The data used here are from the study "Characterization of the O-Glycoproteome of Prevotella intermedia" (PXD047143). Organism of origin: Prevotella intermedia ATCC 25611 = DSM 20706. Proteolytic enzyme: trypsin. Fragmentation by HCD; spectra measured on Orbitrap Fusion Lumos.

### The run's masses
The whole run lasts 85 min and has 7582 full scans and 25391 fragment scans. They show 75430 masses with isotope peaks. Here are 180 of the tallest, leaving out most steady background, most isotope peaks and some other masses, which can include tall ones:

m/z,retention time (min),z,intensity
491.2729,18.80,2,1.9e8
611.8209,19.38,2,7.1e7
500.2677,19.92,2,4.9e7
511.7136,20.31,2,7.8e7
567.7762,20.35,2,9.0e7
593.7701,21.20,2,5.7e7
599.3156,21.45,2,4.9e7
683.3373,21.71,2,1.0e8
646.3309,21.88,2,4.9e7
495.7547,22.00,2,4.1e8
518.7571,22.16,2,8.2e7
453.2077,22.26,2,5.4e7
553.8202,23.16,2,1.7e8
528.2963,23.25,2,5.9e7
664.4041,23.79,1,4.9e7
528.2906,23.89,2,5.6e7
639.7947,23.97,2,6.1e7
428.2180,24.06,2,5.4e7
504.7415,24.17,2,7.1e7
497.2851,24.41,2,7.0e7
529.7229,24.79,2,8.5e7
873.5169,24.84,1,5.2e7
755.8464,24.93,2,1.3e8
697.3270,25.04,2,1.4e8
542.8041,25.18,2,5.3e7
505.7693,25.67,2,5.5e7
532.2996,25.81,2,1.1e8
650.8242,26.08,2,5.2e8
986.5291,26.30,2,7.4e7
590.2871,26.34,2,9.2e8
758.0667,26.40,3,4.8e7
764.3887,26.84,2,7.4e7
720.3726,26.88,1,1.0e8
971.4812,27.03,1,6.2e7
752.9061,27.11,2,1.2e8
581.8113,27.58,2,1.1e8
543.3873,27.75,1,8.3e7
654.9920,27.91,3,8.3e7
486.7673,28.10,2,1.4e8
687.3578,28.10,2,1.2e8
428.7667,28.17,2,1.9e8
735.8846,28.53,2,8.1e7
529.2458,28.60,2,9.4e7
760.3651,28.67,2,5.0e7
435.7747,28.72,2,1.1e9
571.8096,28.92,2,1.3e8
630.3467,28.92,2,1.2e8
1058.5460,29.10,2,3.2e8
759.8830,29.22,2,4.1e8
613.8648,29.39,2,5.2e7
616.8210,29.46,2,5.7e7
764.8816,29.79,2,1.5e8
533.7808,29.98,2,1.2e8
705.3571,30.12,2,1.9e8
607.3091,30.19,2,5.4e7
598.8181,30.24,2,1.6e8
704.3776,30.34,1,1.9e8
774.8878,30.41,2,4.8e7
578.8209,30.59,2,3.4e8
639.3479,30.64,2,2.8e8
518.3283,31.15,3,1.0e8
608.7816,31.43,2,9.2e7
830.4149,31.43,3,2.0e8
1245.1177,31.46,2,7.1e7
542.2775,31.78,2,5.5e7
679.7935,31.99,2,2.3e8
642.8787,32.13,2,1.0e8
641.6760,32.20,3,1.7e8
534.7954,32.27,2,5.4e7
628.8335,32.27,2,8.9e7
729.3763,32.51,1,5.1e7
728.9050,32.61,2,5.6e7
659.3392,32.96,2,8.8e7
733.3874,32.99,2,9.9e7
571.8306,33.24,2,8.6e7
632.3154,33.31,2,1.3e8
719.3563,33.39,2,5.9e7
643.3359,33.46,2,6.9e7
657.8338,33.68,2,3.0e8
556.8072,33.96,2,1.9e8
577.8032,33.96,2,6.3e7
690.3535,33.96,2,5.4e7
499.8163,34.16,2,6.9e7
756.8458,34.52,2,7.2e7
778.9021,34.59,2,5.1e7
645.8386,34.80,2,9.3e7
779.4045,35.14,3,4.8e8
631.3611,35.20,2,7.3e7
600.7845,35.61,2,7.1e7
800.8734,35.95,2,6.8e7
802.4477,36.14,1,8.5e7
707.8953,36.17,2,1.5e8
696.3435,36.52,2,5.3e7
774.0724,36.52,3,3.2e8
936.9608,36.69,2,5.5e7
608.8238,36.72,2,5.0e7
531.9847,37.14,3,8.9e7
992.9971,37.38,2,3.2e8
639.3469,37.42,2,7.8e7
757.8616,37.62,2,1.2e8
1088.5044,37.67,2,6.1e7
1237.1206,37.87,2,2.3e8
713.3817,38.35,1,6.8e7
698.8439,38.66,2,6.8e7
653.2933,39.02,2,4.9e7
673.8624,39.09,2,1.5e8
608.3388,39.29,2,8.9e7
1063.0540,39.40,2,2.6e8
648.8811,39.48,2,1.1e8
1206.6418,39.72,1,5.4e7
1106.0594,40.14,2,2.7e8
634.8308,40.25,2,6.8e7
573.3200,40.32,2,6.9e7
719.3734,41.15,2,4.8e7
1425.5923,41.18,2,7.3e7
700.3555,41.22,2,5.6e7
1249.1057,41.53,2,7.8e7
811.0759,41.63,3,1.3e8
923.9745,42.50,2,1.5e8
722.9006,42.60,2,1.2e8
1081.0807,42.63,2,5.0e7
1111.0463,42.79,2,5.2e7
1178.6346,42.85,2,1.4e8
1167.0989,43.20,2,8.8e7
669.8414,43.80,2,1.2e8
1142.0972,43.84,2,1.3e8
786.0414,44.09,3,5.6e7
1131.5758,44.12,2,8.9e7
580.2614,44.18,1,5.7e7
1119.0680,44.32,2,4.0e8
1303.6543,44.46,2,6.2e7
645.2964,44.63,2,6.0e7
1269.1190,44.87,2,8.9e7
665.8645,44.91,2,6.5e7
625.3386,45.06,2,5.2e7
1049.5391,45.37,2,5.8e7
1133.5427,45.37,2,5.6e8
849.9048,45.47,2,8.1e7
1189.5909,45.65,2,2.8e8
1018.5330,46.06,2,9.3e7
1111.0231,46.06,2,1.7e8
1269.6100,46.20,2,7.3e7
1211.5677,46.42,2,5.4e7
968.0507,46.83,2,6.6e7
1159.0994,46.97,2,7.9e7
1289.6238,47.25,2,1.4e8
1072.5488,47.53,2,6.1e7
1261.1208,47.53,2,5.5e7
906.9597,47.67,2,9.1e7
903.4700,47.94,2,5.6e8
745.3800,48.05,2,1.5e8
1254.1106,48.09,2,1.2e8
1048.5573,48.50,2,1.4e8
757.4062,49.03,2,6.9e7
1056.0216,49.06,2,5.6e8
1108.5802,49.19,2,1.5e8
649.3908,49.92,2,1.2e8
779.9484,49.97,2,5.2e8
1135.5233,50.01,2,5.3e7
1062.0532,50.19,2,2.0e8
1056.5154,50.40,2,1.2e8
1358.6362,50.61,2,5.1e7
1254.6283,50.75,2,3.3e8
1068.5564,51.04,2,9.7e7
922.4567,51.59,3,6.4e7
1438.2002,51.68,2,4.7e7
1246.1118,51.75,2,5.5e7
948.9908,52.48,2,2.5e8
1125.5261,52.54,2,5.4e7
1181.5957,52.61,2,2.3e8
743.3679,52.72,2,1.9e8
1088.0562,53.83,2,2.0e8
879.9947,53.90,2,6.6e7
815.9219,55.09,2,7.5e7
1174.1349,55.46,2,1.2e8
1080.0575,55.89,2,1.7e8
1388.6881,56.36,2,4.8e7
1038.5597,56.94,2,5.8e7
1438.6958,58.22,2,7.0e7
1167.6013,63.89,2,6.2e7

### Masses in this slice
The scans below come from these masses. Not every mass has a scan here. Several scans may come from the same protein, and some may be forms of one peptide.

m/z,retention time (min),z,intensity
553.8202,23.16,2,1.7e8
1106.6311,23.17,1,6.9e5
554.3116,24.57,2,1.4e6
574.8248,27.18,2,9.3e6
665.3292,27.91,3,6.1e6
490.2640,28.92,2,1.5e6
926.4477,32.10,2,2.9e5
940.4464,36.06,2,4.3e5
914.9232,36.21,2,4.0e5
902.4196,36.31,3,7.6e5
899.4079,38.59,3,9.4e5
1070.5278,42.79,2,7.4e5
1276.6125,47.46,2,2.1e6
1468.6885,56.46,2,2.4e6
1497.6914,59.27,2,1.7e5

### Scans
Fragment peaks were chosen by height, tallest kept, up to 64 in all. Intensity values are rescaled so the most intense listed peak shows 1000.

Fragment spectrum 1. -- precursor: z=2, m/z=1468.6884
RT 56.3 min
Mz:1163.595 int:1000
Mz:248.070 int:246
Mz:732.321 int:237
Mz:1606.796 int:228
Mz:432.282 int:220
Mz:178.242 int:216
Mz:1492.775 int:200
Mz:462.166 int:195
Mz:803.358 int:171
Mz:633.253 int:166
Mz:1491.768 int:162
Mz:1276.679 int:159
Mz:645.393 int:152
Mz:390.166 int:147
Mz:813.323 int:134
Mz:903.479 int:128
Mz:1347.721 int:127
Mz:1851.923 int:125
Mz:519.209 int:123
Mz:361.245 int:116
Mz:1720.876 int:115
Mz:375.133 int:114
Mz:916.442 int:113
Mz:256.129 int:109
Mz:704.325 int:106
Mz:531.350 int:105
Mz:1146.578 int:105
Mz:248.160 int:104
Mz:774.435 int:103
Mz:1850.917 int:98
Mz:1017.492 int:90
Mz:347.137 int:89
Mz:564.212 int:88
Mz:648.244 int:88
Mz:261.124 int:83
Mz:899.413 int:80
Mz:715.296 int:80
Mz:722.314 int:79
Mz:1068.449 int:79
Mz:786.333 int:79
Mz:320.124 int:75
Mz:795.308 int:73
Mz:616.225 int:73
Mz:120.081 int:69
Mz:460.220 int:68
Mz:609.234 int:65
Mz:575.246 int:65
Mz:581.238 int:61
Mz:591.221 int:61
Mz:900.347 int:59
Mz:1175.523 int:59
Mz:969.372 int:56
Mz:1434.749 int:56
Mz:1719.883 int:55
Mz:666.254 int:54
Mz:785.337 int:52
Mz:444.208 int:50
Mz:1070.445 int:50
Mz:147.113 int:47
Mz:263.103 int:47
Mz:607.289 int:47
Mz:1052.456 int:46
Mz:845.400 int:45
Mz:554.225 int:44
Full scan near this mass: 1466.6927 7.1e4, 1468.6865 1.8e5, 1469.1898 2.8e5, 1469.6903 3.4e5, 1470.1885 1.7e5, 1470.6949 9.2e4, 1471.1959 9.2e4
ID: SC[Carbamidomethyl]VDFGFSSVMIDGSALPYEENVALTK (99%)
Identified fragments: 147.11 [y1], 248.16 [y2], 361.25 [y3], 432.28 [y4], 531.35 [y5], 645.39 [y6], 774.44 [y7], 903.48 [y8], 1163.60 [y10], 1276.68 [y11], 1347.72 [y12], 1434.75 [y13], 1491.77 [y14], 1606.80 [y15], 1719.88 [y16], 1850.92 [y17], 248.07 [b2], 347.14 [b3], 462.17 [b4], 609.23 [b5], 666.25 [b6], 813.32 [b7], 1146.58 [y10-NH3], 591.22 [b5-H2O], 648.24 [b6-H2O], 795.31 [b7-H2O], 969.37 [b9-H2O], 1068.45 [b10-H2O], 581.24 [a5], 261.12 [internal-PY], 263.10 [internal-DF], 320.12 [internal-DFG], 375.13 [internal-C[Carbamidomethyl]VD], 390.17 [internal-PYE], 519.21 [internal-PYEE], 633.25 [internal-PYEEN], 732.32 [internal-PYEENV], 120.08 [Imm-F], 1492.78 [y14 13C], 1851.92 [y17 13C]

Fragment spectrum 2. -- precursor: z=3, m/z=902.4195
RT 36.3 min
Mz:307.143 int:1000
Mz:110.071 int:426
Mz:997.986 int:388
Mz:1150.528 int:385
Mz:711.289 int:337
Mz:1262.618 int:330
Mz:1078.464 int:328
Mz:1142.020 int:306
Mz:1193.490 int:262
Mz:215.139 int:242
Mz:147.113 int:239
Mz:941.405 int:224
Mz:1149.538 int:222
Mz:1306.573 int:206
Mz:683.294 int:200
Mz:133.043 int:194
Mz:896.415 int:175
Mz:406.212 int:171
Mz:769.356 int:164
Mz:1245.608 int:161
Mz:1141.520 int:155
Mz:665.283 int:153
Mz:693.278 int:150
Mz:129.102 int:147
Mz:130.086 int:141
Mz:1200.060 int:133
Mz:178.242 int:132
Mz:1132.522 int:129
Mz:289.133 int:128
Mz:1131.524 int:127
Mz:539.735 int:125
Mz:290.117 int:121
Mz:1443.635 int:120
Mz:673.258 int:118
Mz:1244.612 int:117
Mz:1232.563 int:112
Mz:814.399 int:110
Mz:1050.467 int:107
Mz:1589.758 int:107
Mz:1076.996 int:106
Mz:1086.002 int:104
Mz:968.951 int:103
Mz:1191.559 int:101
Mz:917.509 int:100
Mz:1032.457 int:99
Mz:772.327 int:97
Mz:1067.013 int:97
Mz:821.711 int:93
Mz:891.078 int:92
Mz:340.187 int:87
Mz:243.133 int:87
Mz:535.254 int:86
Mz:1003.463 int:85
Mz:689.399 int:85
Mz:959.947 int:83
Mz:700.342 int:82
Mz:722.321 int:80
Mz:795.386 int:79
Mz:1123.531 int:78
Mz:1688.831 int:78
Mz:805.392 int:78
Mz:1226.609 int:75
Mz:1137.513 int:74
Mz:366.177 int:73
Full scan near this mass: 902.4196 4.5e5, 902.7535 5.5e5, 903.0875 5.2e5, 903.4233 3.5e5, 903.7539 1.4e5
ID: ELGC[Carbamidomethyl]NHPEIVLHLDHGDSFEVC[Carbamidomethyl]K (99%)
Identified fragments: 147.11 [y1], 307.14 [y2], 406.21 [y3], 535.25 [y4], 769.36 [y6], 941.41 [y8], 1078.46 [y9], 539.74 [y9++], 1193.49 [y10], 1306.57 [y11], 1443.64 [y12], 722.32 [y12++], 997.99 [y17++], 1123.53 [y19++], 821.71 [y21+++], 243.13 [b2], 711.29 [b6], 1050.47 [b9], 1149.54 [b10], 1262.62 [b11], 700.34 [b12++], 814.40 [b14++], 968.95 [b17++], 1086.00 [b19++], 1150.53 [b20++], 1200.06 [b21++], 129.10 [y1-H2O], 130.09 [y1-NH3], 289.13 [y2-H2O], 290.12 [y2-NH3], 693.28 [b6-H2O], 1032.46 [b9-H2O], 1131.52 [b10-H2O], 1244.61 [b11-H2O], 805.39 [b14-H2O++], 959.95 [b17-H2O++], 1003.46 [b18-H2O++], 1077.00 [b19-H2O++], 1141.52 [b20-H2O++], 1142.02 [b20-NH3++], 215.14 [a2], 683.29 [a6], 896.42 [precursor-H2O+++], 340.19 [internal-PEI], 366.18 [internal-HLD], 689.40 [internal-PEIVLH], 110.07 [Imm-H], 133.04 [Imm-C(cam)], 1132.52 [b10-H2O 13C], 1245.61 [b11-H2O 13C]

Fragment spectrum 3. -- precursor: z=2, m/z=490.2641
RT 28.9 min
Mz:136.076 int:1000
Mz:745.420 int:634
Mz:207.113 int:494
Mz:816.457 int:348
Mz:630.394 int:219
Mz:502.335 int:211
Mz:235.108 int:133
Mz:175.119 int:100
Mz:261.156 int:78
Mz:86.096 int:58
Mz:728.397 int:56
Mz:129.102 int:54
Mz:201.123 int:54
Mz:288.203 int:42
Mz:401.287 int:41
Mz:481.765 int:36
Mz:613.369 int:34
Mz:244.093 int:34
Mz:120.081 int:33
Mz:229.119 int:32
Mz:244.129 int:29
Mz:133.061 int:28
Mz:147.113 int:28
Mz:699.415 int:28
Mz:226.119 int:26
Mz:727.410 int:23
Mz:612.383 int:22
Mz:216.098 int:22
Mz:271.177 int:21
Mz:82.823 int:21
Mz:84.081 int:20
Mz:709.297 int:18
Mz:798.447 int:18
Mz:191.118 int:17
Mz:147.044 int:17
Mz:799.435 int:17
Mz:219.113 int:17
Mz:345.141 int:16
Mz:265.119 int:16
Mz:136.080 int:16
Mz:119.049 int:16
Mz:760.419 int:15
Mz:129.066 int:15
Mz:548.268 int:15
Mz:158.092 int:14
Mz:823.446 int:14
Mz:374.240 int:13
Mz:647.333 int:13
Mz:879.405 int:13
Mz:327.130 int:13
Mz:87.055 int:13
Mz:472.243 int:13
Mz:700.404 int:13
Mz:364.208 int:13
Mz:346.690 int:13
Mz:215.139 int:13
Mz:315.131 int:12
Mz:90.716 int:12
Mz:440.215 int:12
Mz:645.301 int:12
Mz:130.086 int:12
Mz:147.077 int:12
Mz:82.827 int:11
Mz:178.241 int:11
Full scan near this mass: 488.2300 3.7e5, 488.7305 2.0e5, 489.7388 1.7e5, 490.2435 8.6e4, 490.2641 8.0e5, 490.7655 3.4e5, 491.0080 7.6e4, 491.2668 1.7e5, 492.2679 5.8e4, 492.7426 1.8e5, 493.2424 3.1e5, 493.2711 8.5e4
ID: YAN[Deamidated]QTLLR (99%)
Identified fragments: 175.12 [y1], 288.20 [y2], 401.29 [y3], 502.34 [y4], 630.39 [y5], 745.42 [y6], 816.46 [y7], 235.11 [b2], 158.09 [y1-NH3], 271.18 [y2-NH3], 612.38 [y5-H2O], 613.37 [y5-NH3], 727.41 [y6-H2O], 728.40 [y6-NH3], 364.21 [y6-H2O++], 798.45 [y7-H2O], 799.44 [y7-NH3], 207.11 [a2], 215.14 [internal-TL], 216.10 [internal-N[Deamidated]Q-CO], 244.09 [internal-N[Deamidated]Q], 315.13 [internal-AN[Deamidated]Q], 327.13 [internal-N[Deamidated]QT-H2O], 345.14 [internal-N[Deamidated]QT], 86.10 [Imm-L/I], 136.08 [Imm-Y]

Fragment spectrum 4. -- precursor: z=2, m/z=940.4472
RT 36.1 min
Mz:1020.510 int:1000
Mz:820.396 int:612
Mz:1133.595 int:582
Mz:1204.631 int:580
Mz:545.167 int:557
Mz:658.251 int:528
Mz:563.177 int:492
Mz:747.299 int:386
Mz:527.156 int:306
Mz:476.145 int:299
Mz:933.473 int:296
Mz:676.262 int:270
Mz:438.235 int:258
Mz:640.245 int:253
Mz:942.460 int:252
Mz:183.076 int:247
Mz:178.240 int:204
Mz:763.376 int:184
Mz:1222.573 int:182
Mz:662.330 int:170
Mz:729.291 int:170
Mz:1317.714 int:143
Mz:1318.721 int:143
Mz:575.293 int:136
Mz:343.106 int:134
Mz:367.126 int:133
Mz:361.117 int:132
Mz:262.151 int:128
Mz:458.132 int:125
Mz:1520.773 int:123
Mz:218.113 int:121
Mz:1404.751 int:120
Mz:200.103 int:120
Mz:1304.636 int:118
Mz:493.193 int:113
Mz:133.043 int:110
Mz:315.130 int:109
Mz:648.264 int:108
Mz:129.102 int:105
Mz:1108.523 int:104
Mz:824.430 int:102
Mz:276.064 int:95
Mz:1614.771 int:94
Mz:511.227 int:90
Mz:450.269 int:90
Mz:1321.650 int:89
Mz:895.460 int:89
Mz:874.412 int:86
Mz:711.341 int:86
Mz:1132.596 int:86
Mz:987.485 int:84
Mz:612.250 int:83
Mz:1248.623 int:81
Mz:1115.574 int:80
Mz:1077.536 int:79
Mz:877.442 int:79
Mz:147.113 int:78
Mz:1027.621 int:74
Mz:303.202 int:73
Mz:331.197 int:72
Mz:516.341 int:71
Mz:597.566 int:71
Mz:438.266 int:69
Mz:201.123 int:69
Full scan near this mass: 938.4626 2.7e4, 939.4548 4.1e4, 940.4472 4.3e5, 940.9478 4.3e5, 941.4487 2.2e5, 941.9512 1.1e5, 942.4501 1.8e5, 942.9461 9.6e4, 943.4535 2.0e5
ID: [Acetyl]-TGC[Carbamidomethyl]DSLAISIGTSHGAYK (90%)
Identified fragments: 147.11 [y1], 438.24 [y4], 575.29 [y5], 662.33 [y6], 763.38 [y7], 820.40 [y8], 933.47 [y9], 1020.51 [y10], 1133.60 [y11], 1204.63 [y12], 1317.71 [y13], 1404.75 [y14], 361.12 [b3], 476.15 [b4], 563.18 [b5], 676.26 [b6], 747.30 [b7], 129.10 [y1-H2O], 183.08 [b2-H2O], 343.11 [b3-H2O], 458.13 [b4-H2O], 545.17 [b5-H2O], 658.25 [b6-H2O], 729.29 [b7-H2O], 648.26 [a6], 201.12 [internal-SL], 276.06 [internal-C[Carbamidomethyl]D], 133.04 [Imm-C(cam)], 1318.72 [y13 13C]

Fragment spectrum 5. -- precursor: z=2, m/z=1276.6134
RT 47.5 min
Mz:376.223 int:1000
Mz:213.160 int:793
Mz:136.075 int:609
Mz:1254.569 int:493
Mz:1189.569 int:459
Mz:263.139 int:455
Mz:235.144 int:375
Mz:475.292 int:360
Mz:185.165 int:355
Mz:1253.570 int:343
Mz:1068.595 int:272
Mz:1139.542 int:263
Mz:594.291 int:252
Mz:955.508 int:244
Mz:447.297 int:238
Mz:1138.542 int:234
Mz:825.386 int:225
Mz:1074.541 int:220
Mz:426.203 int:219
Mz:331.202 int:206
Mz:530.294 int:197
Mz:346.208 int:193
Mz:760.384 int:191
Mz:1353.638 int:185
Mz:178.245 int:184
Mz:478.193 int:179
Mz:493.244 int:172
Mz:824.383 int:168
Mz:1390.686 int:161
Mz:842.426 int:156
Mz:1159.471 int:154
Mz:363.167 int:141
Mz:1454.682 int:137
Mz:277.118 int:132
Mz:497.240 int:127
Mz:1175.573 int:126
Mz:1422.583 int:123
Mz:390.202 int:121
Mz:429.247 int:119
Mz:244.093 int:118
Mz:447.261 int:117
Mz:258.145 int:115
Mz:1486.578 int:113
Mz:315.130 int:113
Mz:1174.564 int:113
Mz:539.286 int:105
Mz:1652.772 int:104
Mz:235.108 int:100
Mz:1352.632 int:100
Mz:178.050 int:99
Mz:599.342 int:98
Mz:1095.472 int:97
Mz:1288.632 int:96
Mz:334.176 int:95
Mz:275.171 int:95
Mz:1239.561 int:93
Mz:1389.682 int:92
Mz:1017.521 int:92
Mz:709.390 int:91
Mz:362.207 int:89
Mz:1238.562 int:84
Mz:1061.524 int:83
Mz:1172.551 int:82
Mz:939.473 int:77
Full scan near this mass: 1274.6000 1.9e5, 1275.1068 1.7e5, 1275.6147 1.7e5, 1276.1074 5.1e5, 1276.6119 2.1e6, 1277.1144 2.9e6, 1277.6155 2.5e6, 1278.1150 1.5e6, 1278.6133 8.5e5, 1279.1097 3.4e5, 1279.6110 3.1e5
ID: no peptide assigned

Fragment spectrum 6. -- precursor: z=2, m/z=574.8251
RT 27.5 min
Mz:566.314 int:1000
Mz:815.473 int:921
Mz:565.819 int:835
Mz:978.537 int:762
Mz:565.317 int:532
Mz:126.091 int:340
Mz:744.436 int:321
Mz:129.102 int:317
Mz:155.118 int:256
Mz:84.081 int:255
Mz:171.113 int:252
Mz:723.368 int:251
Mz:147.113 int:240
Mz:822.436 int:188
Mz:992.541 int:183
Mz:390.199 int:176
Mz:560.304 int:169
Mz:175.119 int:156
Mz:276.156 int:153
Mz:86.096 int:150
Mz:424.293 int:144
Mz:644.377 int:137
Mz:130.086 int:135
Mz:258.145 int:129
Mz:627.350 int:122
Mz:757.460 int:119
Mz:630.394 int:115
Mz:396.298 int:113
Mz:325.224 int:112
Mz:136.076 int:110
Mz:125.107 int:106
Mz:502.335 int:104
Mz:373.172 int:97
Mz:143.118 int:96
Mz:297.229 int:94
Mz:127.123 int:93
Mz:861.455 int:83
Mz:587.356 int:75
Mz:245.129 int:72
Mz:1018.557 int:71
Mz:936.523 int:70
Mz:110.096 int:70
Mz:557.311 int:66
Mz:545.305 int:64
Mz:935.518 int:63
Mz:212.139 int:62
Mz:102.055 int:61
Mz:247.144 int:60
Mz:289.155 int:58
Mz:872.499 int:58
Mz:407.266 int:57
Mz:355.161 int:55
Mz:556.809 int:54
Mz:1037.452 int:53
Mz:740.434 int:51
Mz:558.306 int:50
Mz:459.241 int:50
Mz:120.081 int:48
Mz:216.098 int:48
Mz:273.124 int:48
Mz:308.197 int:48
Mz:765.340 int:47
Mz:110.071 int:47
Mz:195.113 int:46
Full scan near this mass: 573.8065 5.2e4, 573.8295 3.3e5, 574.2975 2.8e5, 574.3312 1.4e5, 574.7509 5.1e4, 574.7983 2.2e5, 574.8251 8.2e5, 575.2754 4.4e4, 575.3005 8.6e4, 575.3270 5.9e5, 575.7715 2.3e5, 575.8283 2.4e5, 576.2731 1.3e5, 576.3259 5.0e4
Relative to scan 3, this peptide measures about 169.12 Da heavier. Recurring here: scan 3's y1, y4 and y5.
ID: [Acetyl]-KYANQTLLR (85%); alternatively K[Acetyl]YANQTLLR (5%)
Too few site-determining ions to place the modification firmly.
Identified fragments (top candidate): 175.12 [y1], 502.34 [y4], 630.39 [y5], 744.44 [y6], 815.47 [y7], 978.54 [y8], 171.11 [b1], 143.12 [a1], 565.82 [precursor-H2O++], 566.31 [precursor-NH3++], 84.08 [Imm-K-NH3], 86.10 [Imm-L/I], 136.08 [Imm-Y]

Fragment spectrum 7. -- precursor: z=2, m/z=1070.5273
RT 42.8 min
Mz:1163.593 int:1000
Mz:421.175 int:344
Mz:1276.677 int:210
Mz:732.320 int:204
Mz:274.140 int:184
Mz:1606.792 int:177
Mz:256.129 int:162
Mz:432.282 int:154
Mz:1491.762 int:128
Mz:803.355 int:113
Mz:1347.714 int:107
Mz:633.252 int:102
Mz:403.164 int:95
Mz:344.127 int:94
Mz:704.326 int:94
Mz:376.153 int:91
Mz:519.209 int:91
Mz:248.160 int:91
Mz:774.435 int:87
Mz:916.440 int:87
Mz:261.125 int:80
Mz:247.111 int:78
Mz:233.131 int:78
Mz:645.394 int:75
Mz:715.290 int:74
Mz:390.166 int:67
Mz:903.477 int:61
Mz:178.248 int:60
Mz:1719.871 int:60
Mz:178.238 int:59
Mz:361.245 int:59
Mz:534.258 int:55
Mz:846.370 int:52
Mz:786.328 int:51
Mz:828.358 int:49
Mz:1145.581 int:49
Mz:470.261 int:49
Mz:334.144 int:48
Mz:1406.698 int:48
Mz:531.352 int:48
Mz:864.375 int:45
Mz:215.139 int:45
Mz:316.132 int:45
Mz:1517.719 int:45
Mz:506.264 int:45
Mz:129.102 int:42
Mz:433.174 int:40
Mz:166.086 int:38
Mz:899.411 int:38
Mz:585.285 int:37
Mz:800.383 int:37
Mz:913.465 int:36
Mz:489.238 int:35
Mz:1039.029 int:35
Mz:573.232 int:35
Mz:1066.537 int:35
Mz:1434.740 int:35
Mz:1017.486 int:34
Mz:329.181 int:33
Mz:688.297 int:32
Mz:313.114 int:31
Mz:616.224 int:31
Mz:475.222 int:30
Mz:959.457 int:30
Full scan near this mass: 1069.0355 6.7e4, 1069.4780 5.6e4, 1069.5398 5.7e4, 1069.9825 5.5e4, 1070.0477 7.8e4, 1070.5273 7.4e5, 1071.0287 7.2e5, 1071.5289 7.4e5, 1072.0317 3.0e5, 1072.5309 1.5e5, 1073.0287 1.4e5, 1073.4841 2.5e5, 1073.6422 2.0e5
Compared with scan 1, the neutral mass is about 796.32 Da lighter. Recurring here: scan 1's y8, y10, y11, y12, y13, y14, y15 and y16.
ID: SSVM[Oxidation]IDGSALPYEENVALTK (99%)
Identified fragments: 248.16 [y2], 361.25 [y3], 432.28 [y4], 531.35 [y5], 645.39 [y6], 774.44 [y7], 903.48 [y8], 1066.54 [y9], 1163.59 [y10], 1276.68 [y11], 1347.71 [y12], 1434.74 [y13], 1491.76 [y14], 1606.79 [y15], 1719.87 [y16], 274.14 [b3], 421.18 [b4], 534.26 [b5], 864.38 [b9], 129.10 [y1-H2O], 1145.58 [y10-H2O], 256.13 [b3-H2O], 403.16 [b4-H2O], 470.26 [b5-CH4SO], 585.29 [b6-CH4SO], 688.30 [b7-H2O], 800.38 [b9-CH4SO], 846.37 [b9-H2O], 913.47 [b10-CH4SO], 959.46 [b10-H2O], 506.26 [a5], 215.14 [internal-LT], 233.13 [internal-M[Oxidation]I-CO], 247.11 [internal-VM[Oxidation]], 261.13 [internal-M[Oxidation]I], 316.13 [internal-SVM[Oxidation]-H2O], 329.18 [internal-GSAL], 334.14 [internal-SVM[Oxidation]], 376.15 [internal-M[Oxidation]ID], 390.17 [internal-PYE], 433.17 [internal-M[Oxidation]IDG], 475.22 [internal-VM[Oxidation]ID], 519.21 [internal-PYEE], 633.25 [internal-PYEEN], 732.32 [internal-PYEENV]

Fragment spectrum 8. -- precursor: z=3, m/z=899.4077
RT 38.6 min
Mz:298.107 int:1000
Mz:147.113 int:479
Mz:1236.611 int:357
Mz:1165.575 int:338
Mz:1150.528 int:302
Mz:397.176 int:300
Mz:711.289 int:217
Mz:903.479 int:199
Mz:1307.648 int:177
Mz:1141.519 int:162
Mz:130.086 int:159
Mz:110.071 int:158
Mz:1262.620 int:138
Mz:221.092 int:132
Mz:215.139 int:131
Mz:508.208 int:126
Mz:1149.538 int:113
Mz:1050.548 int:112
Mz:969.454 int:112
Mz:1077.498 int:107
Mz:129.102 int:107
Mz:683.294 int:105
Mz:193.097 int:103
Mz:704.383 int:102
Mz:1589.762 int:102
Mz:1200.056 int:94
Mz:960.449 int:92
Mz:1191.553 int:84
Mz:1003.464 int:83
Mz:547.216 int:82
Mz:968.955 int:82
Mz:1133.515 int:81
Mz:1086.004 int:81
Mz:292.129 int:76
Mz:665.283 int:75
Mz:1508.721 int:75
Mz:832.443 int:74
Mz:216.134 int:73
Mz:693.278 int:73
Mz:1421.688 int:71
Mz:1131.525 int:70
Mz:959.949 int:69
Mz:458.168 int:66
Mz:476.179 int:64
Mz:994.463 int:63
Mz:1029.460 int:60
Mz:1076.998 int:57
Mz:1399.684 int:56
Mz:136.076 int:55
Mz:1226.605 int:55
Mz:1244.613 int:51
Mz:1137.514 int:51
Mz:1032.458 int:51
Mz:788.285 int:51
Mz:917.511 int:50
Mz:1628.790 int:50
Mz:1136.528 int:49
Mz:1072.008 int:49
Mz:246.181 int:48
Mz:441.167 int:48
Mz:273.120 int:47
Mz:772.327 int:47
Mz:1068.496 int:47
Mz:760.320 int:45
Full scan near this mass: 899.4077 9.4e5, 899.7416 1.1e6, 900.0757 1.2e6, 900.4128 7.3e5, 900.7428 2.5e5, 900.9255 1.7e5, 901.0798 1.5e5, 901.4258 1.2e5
ID: ELGC[Carbamidomethyl]NHPEIVLHLDHGDSFEVC[Trioxidation]K (40%); alternatively anything else (60%)
Identified fragments: 147.11 [y1], 298.11 [y2], 397.18 [y3], 760.32 [y6], 711.29 [b6], 1149.54 [b10], 1262.62 [b11], 1399.68 [b12], 968.96 [b17++], 1086.00 [b19++], 1150.53 [b20++], 1200.06 [b21++], 129.10 [y1-H2O], 130.09 [y1-NH3], 508.21 [y4-H2O], 693.28 [b6-H2O], 1032.46 [b9-H2O], 1131.53 [b10-H2O], 1244.61 [b11-H2O], 959.95 [b17-H2O++], 960.45 [b17-NH3++], 1003.46 [b18-H2O++], 1077.00 [b19-H2O++], 1077.50 [b19-NH3++], 1141.52 [b20-H2O++], 1191.55 [b21-NH3++], 215.14 [a2], 683.29 [a6], 110.07 [Imm-H], 969.45 [b17++ 13C]

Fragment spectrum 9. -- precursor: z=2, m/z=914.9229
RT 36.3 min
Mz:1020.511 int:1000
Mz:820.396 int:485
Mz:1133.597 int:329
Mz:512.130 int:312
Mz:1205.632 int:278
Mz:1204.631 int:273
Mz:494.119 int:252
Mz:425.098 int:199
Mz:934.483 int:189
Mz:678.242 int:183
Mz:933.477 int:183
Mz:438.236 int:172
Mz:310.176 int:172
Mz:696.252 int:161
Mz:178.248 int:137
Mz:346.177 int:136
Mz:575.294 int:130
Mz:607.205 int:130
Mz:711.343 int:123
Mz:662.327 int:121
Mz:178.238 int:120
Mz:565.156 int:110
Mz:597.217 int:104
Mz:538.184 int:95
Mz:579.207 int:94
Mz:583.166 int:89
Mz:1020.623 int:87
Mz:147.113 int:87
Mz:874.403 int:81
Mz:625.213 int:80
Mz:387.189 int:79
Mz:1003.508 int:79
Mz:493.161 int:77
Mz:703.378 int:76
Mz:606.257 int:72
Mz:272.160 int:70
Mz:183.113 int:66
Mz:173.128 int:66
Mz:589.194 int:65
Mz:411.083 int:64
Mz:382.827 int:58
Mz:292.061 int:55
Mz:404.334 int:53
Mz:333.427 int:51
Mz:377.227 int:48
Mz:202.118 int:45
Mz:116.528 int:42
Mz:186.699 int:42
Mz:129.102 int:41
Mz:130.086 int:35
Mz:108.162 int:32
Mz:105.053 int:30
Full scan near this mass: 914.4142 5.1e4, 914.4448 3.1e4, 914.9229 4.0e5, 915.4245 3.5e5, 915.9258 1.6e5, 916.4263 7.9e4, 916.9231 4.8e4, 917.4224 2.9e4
Compared with scan 4, this peptide measures about 51.05 Da lighter. Shared peaks include scan 4's y4, y5, y6, y8, y9, y10, y11 and y12. Moved by the same mass: that scan's b4 to 425.10, b5 to 512.13, b6 to 625.21, b7 to 696.25.
ID: TGC[Trioxidation]DSLAISIGTSHGAYK (85%); alternatively anything else (15%)
Identified fragments: 147.11 [y1], 310.18 [y2], 438.24 [y4], 575.29 [y5], 662.33 [y6], 820.40 [y8], 933.48 [y9], 1020.51 [y10], 1133.60 [y11], 1204.63 [y12], 425.10 [b4], 512.13 [b5], 625.21 [b6], 696.25 [b7], 129.10 [y1-H2O], 130.09 [y1-NH3], 292.06 [b3-H2O], 494.12 [b5-H2O], 607.21 [b6-H2O], 678.24 [b7-H2O], 597.22 [a6], 272.16 [internal-SLA], 387.19 [internal-DSLA], 411.08 [internal-GC[Trioxidation]DS], 934.48 [y9 13C], 1205.63 [y12 13C]

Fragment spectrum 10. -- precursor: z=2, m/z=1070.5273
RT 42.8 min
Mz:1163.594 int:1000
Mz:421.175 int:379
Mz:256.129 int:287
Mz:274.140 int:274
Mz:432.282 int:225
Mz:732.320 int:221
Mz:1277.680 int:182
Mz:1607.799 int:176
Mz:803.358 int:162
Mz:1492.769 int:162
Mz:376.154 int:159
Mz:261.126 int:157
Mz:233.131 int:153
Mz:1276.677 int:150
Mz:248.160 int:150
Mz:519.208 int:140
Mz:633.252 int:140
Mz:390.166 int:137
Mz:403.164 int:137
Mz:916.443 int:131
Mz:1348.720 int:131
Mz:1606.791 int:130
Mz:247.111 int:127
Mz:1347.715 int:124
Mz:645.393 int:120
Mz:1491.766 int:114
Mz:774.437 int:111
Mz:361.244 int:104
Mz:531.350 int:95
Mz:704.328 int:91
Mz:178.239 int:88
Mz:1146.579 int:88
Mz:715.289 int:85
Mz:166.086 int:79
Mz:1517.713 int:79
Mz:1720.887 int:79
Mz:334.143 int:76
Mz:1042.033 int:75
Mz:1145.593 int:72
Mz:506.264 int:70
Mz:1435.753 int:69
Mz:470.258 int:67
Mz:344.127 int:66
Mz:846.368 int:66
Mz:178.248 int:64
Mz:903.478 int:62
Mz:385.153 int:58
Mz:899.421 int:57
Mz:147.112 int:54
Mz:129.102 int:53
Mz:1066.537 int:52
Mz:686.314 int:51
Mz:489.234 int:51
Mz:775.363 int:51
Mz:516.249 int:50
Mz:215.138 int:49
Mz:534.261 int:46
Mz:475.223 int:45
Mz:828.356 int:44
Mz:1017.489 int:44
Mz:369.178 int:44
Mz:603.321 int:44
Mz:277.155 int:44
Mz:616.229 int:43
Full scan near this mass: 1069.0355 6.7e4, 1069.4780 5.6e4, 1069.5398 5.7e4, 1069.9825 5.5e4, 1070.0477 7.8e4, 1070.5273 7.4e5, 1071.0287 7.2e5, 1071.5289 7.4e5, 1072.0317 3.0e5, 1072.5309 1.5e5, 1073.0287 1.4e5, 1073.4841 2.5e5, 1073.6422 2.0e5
The same precursor as scan 7 and at about the same time. Shared peaks include scan 7's y7, y8, y9, y10, y11, y12, y14 and y15.
ID: SSVM[Oxidation]IDGSALPYEENVALTK (99%)
Identified fragments: 147.11 [y1], 248.16 [y2], 361.24 [y3], 432.28 [y4], 531.35 [y5], 645.39 [y6], 774.44 [y7], 903.48 [y8], 1066.54 [y9], 1163.59 [y10], 1276.68 [y11], 1347.72 [y12], 1491.77 [y14], 1606.79 [y15], 274.14 [b3], 421.18 [b4], 534.26 [b5], 129.10 [y1-H2O], 1145.59 [y10-H2O], 256.13 [b3-H2O], 403.16 [b4-H2O], 470.26 [b5-CH4SO], 516.25 [b5-H2O], 846.37 [b9-H2O], 506.26 [a5], 215.14 [internal-LT], 233.13 [internal-M[Oxidation]I-CO], 247.11 [internal-VM[Oxidation]], 261.13 [internal-M[Oxidation]I], 334.14 [internal-SVM[Oxidation]], 376.15 [internal-M[Oxidation]ID], 390.17 [internal-PYE], 475.22 [internal-VM[Oxidation]ID], 519.21 [internal-PYEE], 633.25 [internal-PYEEN], 732.32 [internal-PYEENV], 1277.68 [y11 13C], 1348.72 [y12 13C], 1492.77 [y14 13C], 1607.80 [y15 13C]

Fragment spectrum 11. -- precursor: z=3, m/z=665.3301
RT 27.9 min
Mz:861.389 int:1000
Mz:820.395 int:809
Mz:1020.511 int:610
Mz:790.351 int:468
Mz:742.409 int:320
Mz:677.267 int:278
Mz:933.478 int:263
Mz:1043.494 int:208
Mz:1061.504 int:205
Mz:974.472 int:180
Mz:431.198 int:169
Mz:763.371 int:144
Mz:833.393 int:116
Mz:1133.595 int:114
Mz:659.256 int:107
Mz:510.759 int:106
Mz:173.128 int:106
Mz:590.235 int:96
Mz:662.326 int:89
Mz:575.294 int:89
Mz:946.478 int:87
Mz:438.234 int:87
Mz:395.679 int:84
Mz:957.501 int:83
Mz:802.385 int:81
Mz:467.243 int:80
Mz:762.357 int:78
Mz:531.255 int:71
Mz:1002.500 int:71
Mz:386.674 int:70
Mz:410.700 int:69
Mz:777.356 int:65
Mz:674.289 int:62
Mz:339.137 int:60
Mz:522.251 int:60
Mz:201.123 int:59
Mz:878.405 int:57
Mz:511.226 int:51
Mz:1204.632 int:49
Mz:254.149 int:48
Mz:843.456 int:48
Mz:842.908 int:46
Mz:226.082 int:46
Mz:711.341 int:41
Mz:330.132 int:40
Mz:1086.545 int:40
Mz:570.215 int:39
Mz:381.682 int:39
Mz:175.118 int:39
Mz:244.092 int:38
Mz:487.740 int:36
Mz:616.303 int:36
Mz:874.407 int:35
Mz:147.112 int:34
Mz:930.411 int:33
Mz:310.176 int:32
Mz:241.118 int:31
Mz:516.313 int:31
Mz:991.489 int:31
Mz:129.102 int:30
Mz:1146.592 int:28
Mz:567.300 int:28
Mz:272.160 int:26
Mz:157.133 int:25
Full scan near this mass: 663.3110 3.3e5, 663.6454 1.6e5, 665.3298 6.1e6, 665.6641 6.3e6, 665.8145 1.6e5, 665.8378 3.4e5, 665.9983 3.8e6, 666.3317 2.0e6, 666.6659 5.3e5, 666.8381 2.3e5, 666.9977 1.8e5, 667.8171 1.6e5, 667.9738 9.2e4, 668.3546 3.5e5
Against scan 4, this peptide measures about 114.09 Da heavier. The peaks in common include scan 4's y5, y6, y7, y8, y9, y10, y11 and y12. Moved by the same mass: that scan's b4 to 590.24 (b5 here), b5 to 677.27 (b6 here), b6 to 790.35 (b7 here), b7 to 861.39 (b8 here).
ID: RTGC[Carbamidomethyl]DSLAISIGTSHGAYK (99%)
Identified fragments: 147.11 [y1], 310.18 [y2], 438.23 [y4], 575.29 [y5], 662.33 [y6], 763.37 [y7], 820.40 [y8], 410.70 [y8++], 933.48 [y9], 467.24 [y9++], 1020.51 [y10], 510.76 [y10++], 1133.60 [y11], 567.30 [y11++], 1204.63 [y12], 590.24 [b5], 677.27 [b6], 339.14 [b6++], 790.35 [b7], 395.68 [b7++], 861.39 [b8], 431.20 [b8++], 974.47 [b9], 487.74 [b9++], 1061.50 [b10], 531.26 [b10++], 616.30 [b12++], 842.91 [b17++], 129.10 [y1-H2O], 802.39 [y8-H2O], 1002.50 [y10-H2O], 659.26 [b6-H2O], 330.13 [b6-H2O++], 386.67 [b7-H2O++], 1043.49 [b10-H2O], 522.25 [b10-H2O++], 762.36 [a7], 833.39 [a8], 946.48 [a9], 173.13 [internal-SL-CO], 201.12 [internal-SL], 254.15 [internal-SLA-H2O], 272.16 [internal-SLA]

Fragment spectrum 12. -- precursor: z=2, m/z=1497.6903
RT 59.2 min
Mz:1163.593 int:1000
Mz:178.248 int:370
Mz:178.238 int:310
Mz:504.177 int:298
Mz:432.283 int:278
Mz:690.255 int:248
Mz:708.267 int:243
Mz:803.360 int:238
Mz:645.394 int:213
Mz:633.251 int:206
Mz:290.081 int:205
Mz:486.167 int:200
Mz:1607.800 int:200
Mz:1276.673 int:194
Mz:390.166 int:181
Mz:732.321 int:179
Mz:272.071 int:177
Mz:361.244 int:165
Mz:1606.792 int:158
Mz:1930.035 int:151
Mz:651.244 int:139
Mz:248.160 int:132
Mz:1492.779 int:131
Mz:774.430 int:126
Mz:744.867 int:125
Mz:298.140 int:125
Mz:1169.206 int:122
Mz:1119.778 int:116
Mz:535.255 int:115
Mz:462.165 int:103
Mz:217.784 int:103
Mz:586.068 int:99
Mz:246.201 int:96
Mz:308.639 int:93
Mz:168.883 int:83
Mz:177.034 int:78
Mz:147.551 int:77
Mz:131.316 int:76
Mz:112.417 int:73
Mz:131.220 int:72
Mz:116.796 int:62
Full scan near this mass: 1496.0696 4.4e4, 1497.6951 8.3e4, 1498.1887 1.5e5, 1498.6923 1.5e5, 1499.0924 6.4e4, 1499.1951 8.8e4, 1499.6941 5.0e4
ID: [Acetyl]-SC[Carbamidomethyl]VDFGFSSVM[Oxidation]IDGSALPYEENVALTK (40%); alternatively anything else (60%)
Identified fragments: 248.16 [y2], 361.24 [y3], 432.28 [y4], 645.39 [y6], 774.43 [y7], 1163.59 [y10], 1276.67 [y11], 1606.79 [y15], 290.08 [b2], 504.18 [b4], 651.24 [b5], 708.27 [b6], 272.07 [b2-H2O], 486.17 [b4-H2O], 690.26 [b6-H2O], 390.17 [internal-PYE], 633.25 [internal-PYEEN], 732.32 [internal-PYEENV], 1607.80 [y15 13C]

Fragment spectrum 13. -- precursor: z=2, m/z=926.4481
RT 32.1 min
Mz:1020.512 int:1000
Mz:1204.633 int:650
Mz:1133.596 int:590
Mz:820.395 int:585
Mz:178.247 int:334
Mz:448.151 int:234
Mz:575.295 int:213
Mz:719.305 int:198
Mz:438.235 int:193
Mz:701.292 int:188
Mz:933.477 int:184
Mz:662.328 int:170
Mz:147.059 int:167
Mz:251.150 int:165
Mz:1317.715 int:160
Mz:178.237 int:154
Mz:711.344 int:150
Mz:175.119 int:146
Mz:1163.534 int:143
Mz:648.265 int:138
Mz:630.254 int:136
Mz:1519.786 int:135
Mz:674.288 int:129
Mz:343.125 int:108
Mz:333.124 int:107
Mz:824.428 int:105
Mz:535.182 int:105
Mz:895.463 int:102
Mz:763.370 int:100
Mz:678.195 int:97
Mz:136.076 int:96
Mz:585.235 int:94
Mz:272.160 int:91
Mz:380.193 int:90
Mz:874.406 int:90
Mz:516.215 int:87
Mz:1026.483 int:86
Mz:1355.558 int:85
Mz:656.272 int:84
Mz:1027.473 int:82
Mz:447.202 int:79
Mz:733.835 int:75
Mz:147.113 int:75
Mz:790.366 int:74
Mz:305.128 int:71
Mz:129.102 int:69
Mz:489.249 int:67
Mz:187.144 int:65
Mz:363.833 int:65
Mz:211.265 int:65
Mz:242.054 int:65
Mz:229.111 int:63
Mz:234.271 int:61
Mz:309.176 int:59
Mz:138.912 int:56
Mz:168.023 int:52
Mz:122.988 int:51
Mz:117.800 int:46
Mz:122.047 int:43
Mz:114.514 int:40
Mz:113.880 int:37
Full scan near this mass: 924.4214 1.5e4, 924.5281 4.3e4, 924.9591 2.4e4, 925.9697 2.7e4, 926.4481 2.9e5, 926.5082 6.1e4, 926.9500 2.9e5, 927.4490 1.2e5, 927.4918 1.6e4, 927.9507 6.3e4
Relative to scan 9, the neutral mass is about 23.05 Da heavier. Recurring here: scan 9's y4, y5, y6, y8, y9, y10, y11 and y12. Moved by the same mass: scan 9's b4 to 448.15, b5 to 535.18, b6 to 648.27, b7 to 719.31.
ID: TGC[Propionamide]DSLAISIGTSHGAYK (70%); alternatively anything else (30%)
Identified fragments: 147.11 [y1], 438.24 [y4], 575.30 [y5], 662.33 [y6], 763.37 [y7], 820.40 [y8], 933.48 [y9], 1020.51 [y10], 1133.60 [y11], 1204.63 [y12], 1317.72 [y13], 1519.79 [y15], 333.12 [b3], 448.15 [b4], 535.18 [b5], 648.27 [b6], 719.31 [b7], 129.10 [y1-H2O], 630.25 [b6-H2O], 701.29 [b7-H2O], 305.13 [a3], 272.16 [internal-SLA], 136.08 [Imm-Y]

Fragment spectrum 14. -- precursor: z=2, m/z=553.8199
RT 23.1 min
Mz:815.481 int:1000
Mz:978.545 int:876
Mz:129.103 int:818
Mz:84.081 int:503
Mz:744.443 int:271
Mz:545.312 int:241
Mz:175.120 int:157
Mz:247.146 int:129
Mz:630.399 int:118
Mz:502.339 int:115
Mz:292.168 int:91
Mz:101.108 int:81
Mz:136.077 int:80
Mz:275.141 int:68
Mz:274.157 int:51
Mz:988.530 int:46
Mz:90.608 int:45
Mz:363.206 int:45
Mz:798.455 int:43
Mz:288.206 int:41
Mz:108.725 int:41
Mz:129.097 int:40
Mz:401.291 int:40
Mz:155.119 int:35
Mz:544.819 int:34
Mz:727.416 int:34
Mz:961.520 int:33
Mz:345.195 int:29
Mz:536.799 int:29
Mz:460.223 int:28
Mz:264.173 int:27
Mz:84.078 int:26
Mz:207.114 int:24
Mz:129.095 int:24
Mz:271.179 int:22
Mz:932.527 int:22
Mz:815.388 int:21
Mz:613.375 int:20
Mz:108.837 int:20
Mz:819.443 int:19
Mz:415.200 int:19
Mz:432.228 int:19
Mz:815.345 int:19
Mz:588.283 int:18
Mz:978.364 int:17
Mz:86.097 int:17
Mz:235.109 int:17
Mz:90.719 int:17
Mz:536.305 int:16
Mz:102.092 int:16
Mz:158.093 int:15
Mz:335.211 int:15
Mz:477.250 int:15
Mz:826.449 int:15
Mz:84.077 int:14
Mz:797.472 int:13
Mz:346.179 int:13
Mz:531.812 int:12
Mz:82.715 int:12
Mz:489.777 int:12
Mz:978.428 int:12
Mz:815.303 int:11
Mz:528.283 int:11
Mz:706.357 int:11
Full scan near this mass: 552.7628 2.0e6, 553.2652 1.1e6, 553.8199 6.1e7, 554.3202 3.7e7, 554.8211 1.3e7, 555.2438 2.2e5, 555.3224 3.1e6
Against scan 6, this peptide measures about 42.01 Da lighter. The peaks in common include that scan's y1, y4, y5, y6, y7 and y8.
ID: KYANQTLLR (99%)
Identified fragments: 175.12 [y1], 288.21 [y2], 401.29 [y3], 502.34 [y4], 630.40 [y5], 744.44 [y6], 815.48 [y7], 978.55 [y8], 489.78 [y8++], 292.17 [b2], 363.21 [b3], 477.25 [b4], 706.36 [b6], 819.44 [b7], 932.53 [b8], 158.09 [y1-NH3], 271.18 [y2-NH3], 613.38 [y5-NH3], 727.42 [y6-NH3], 797.47 [y7-H2O], 798.46 [y7-NH3], 961.52 [y8-NH3], 274.16 [b2-H2O], 275.14 [b2-NH3], 345.20 [b3-H2O], 346.18 [b3-NH3], 460.22 [b4-NH3], 588.28 [b5-NH3], 101.11 [a1], 264.17 [a2], 335.21 [a3], 544.82 [precursor-H2O++], 545.31 [precursor-NH3++], 207.11 [internal-YA-CO], 235.11 [internal-YA], 415.20 [internal-ANQT], 84.08 [Imm-K-NH3], 86.10 [Imm-L/I], 136.08 [Imm-Y]

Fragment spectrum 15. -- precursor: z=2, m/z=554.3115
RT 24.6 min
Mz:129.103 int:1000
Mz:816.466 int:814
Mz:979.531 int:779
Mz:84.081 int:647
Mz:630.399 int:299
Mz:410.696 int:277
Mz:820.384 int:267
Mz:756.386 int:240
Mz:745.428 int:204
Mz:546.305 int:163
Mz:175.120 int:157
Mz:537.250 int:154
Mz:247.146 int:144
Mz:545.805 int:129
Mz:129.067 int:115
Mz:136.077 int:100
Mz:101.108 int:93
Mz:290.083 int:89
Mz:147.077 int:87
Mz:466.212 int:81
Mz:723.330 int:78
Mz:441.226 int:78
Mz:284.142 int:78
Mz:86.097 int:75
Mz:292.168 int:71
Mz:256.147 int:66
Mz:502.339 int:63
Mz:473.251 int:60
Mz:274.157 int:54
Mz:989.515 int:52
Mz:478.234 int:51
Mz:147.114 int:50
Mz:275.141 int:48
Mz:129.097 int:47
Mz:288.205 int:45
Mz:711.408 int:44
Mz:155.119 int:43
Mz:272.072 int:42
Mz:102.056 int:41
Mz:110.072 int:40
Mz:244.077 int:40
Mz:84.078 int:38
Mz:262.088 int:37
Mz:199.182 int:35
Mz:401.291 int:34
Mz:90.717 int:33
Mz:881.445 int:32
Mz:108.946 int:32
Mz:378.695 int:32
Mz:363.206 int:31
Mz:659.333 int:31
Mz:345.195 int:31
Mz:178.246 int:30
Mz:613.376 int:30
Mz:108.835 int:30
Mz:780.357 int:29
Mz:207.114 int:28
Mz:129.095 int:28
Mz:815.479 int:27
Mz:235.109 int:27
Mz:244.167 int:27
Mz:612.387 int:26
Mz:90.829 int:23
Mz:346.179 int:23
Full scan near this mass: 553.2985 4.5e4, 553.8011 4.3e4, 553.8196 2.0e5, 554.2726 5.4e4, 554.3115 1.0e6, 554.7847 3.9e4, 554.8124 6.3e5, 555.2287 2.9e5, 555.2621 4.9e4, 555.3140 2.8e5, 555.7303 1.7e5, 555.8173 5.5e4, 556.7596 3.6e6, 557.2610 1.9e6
Compared with scan 14, this peptide measures about 0.98 Da heavier. Shared peaks include that scan's b2, b3, y1, y2, y3, y4 and y5. Shifted by that mass: that scan's b4 to 478.23, y6 to 745.43, y7 to 816.47, y8 to 979.53.
ID: KYAN[Deamidated]QTLLR (99%)
Identified fragments: 175.12 [y1], 288.21 [y2], 401.29 [y3], 502.34 [y4], 630.40 [y5], 745.43 [y6], 816.47 [y7], 979.53 [y8], 292.17 [b2], 363.21 [b3], 478.23 [b4], 612.39 [y5-H2O], 613.38 [y5-NH3], 274.16 [b2-H2O], 275.14 [b2-NH3], 345.20 [b3-H2O], 346.18 [b3-NH3], 101.11 [a1], 545.81 [precursor-NH3++], 207.11 [internal-YA-CO], 235.11 [internal-YA], 84.08 [Imm-K-NH3], 86.10 [Imm-L/I], 136.08 [Imm-Y], 546.31 [precursor-NH3++ 13C]

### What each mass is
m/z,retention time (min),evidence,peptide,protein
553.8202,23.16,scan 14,KYANQTLLR,fba
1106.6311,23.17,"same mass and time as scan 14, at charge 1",KYANQTLLR,fba
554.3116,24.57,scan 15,KYAN[Deamidated]QTLLR,fba
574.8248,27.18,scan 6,[Acetyl]-KYANQTLLR (site uncertain),fba
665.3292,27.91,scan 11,RTGC[Carbamidomethyl]DSLAISIGTSHGAYK,fba
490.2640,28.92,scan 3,YAN[Deamidated]QTLLR,fba
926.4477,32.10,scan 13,TGC[Propionamide]DSLAISIGTSHGAYK (uncertain),"fba, if the peptide is right"
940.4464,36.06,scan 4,[Acetyl]-TGC[Carbamidomethyl]DSLAISIGTSHGAYK,fba
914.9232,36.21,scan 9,TGC[Trioxidation]DSLAISIGTSHGAYK,fba
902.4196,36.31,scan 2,ELGC[Carbamidomethyl]NHPEIVLHLDHGDSFEVC[Carbamidomethyl]K,fba
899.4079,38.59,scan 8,ELGC[Carbamidomethyl]NHPEIVLHLDHGDSFEVC[Trioxidation]K (only a guess),"fba, if the peptide is right"
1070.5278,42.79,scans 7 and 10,SSVM[Oxidation]IDGSALPYEENVALTK,fba
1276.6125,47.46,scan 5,unassigned,-
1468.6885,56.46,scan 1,SC[Carbamidomethyl]VDFGFSSVMIDGSALPYEENVALTK,fba
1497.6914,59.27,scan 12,[Acetyl]-SC[Carbamidomethyl]VDFGFSSVM[Oxidation]IDGSALPYEENVALTK (only a guess),"fba, if the peptide is right"

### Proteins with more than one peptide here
- Scans 1, 2, 3, 4, 6, 7, 9, 10, 11, 14 and 15: 7 peptides of Fructose-1,6-bisphosphate aldolase (fba, A0A0H5B5V1). These scans cover residues 62-70, 82-131 and 177-195 of its 337 residues. Scans 8, 12 and 13 may belong here too.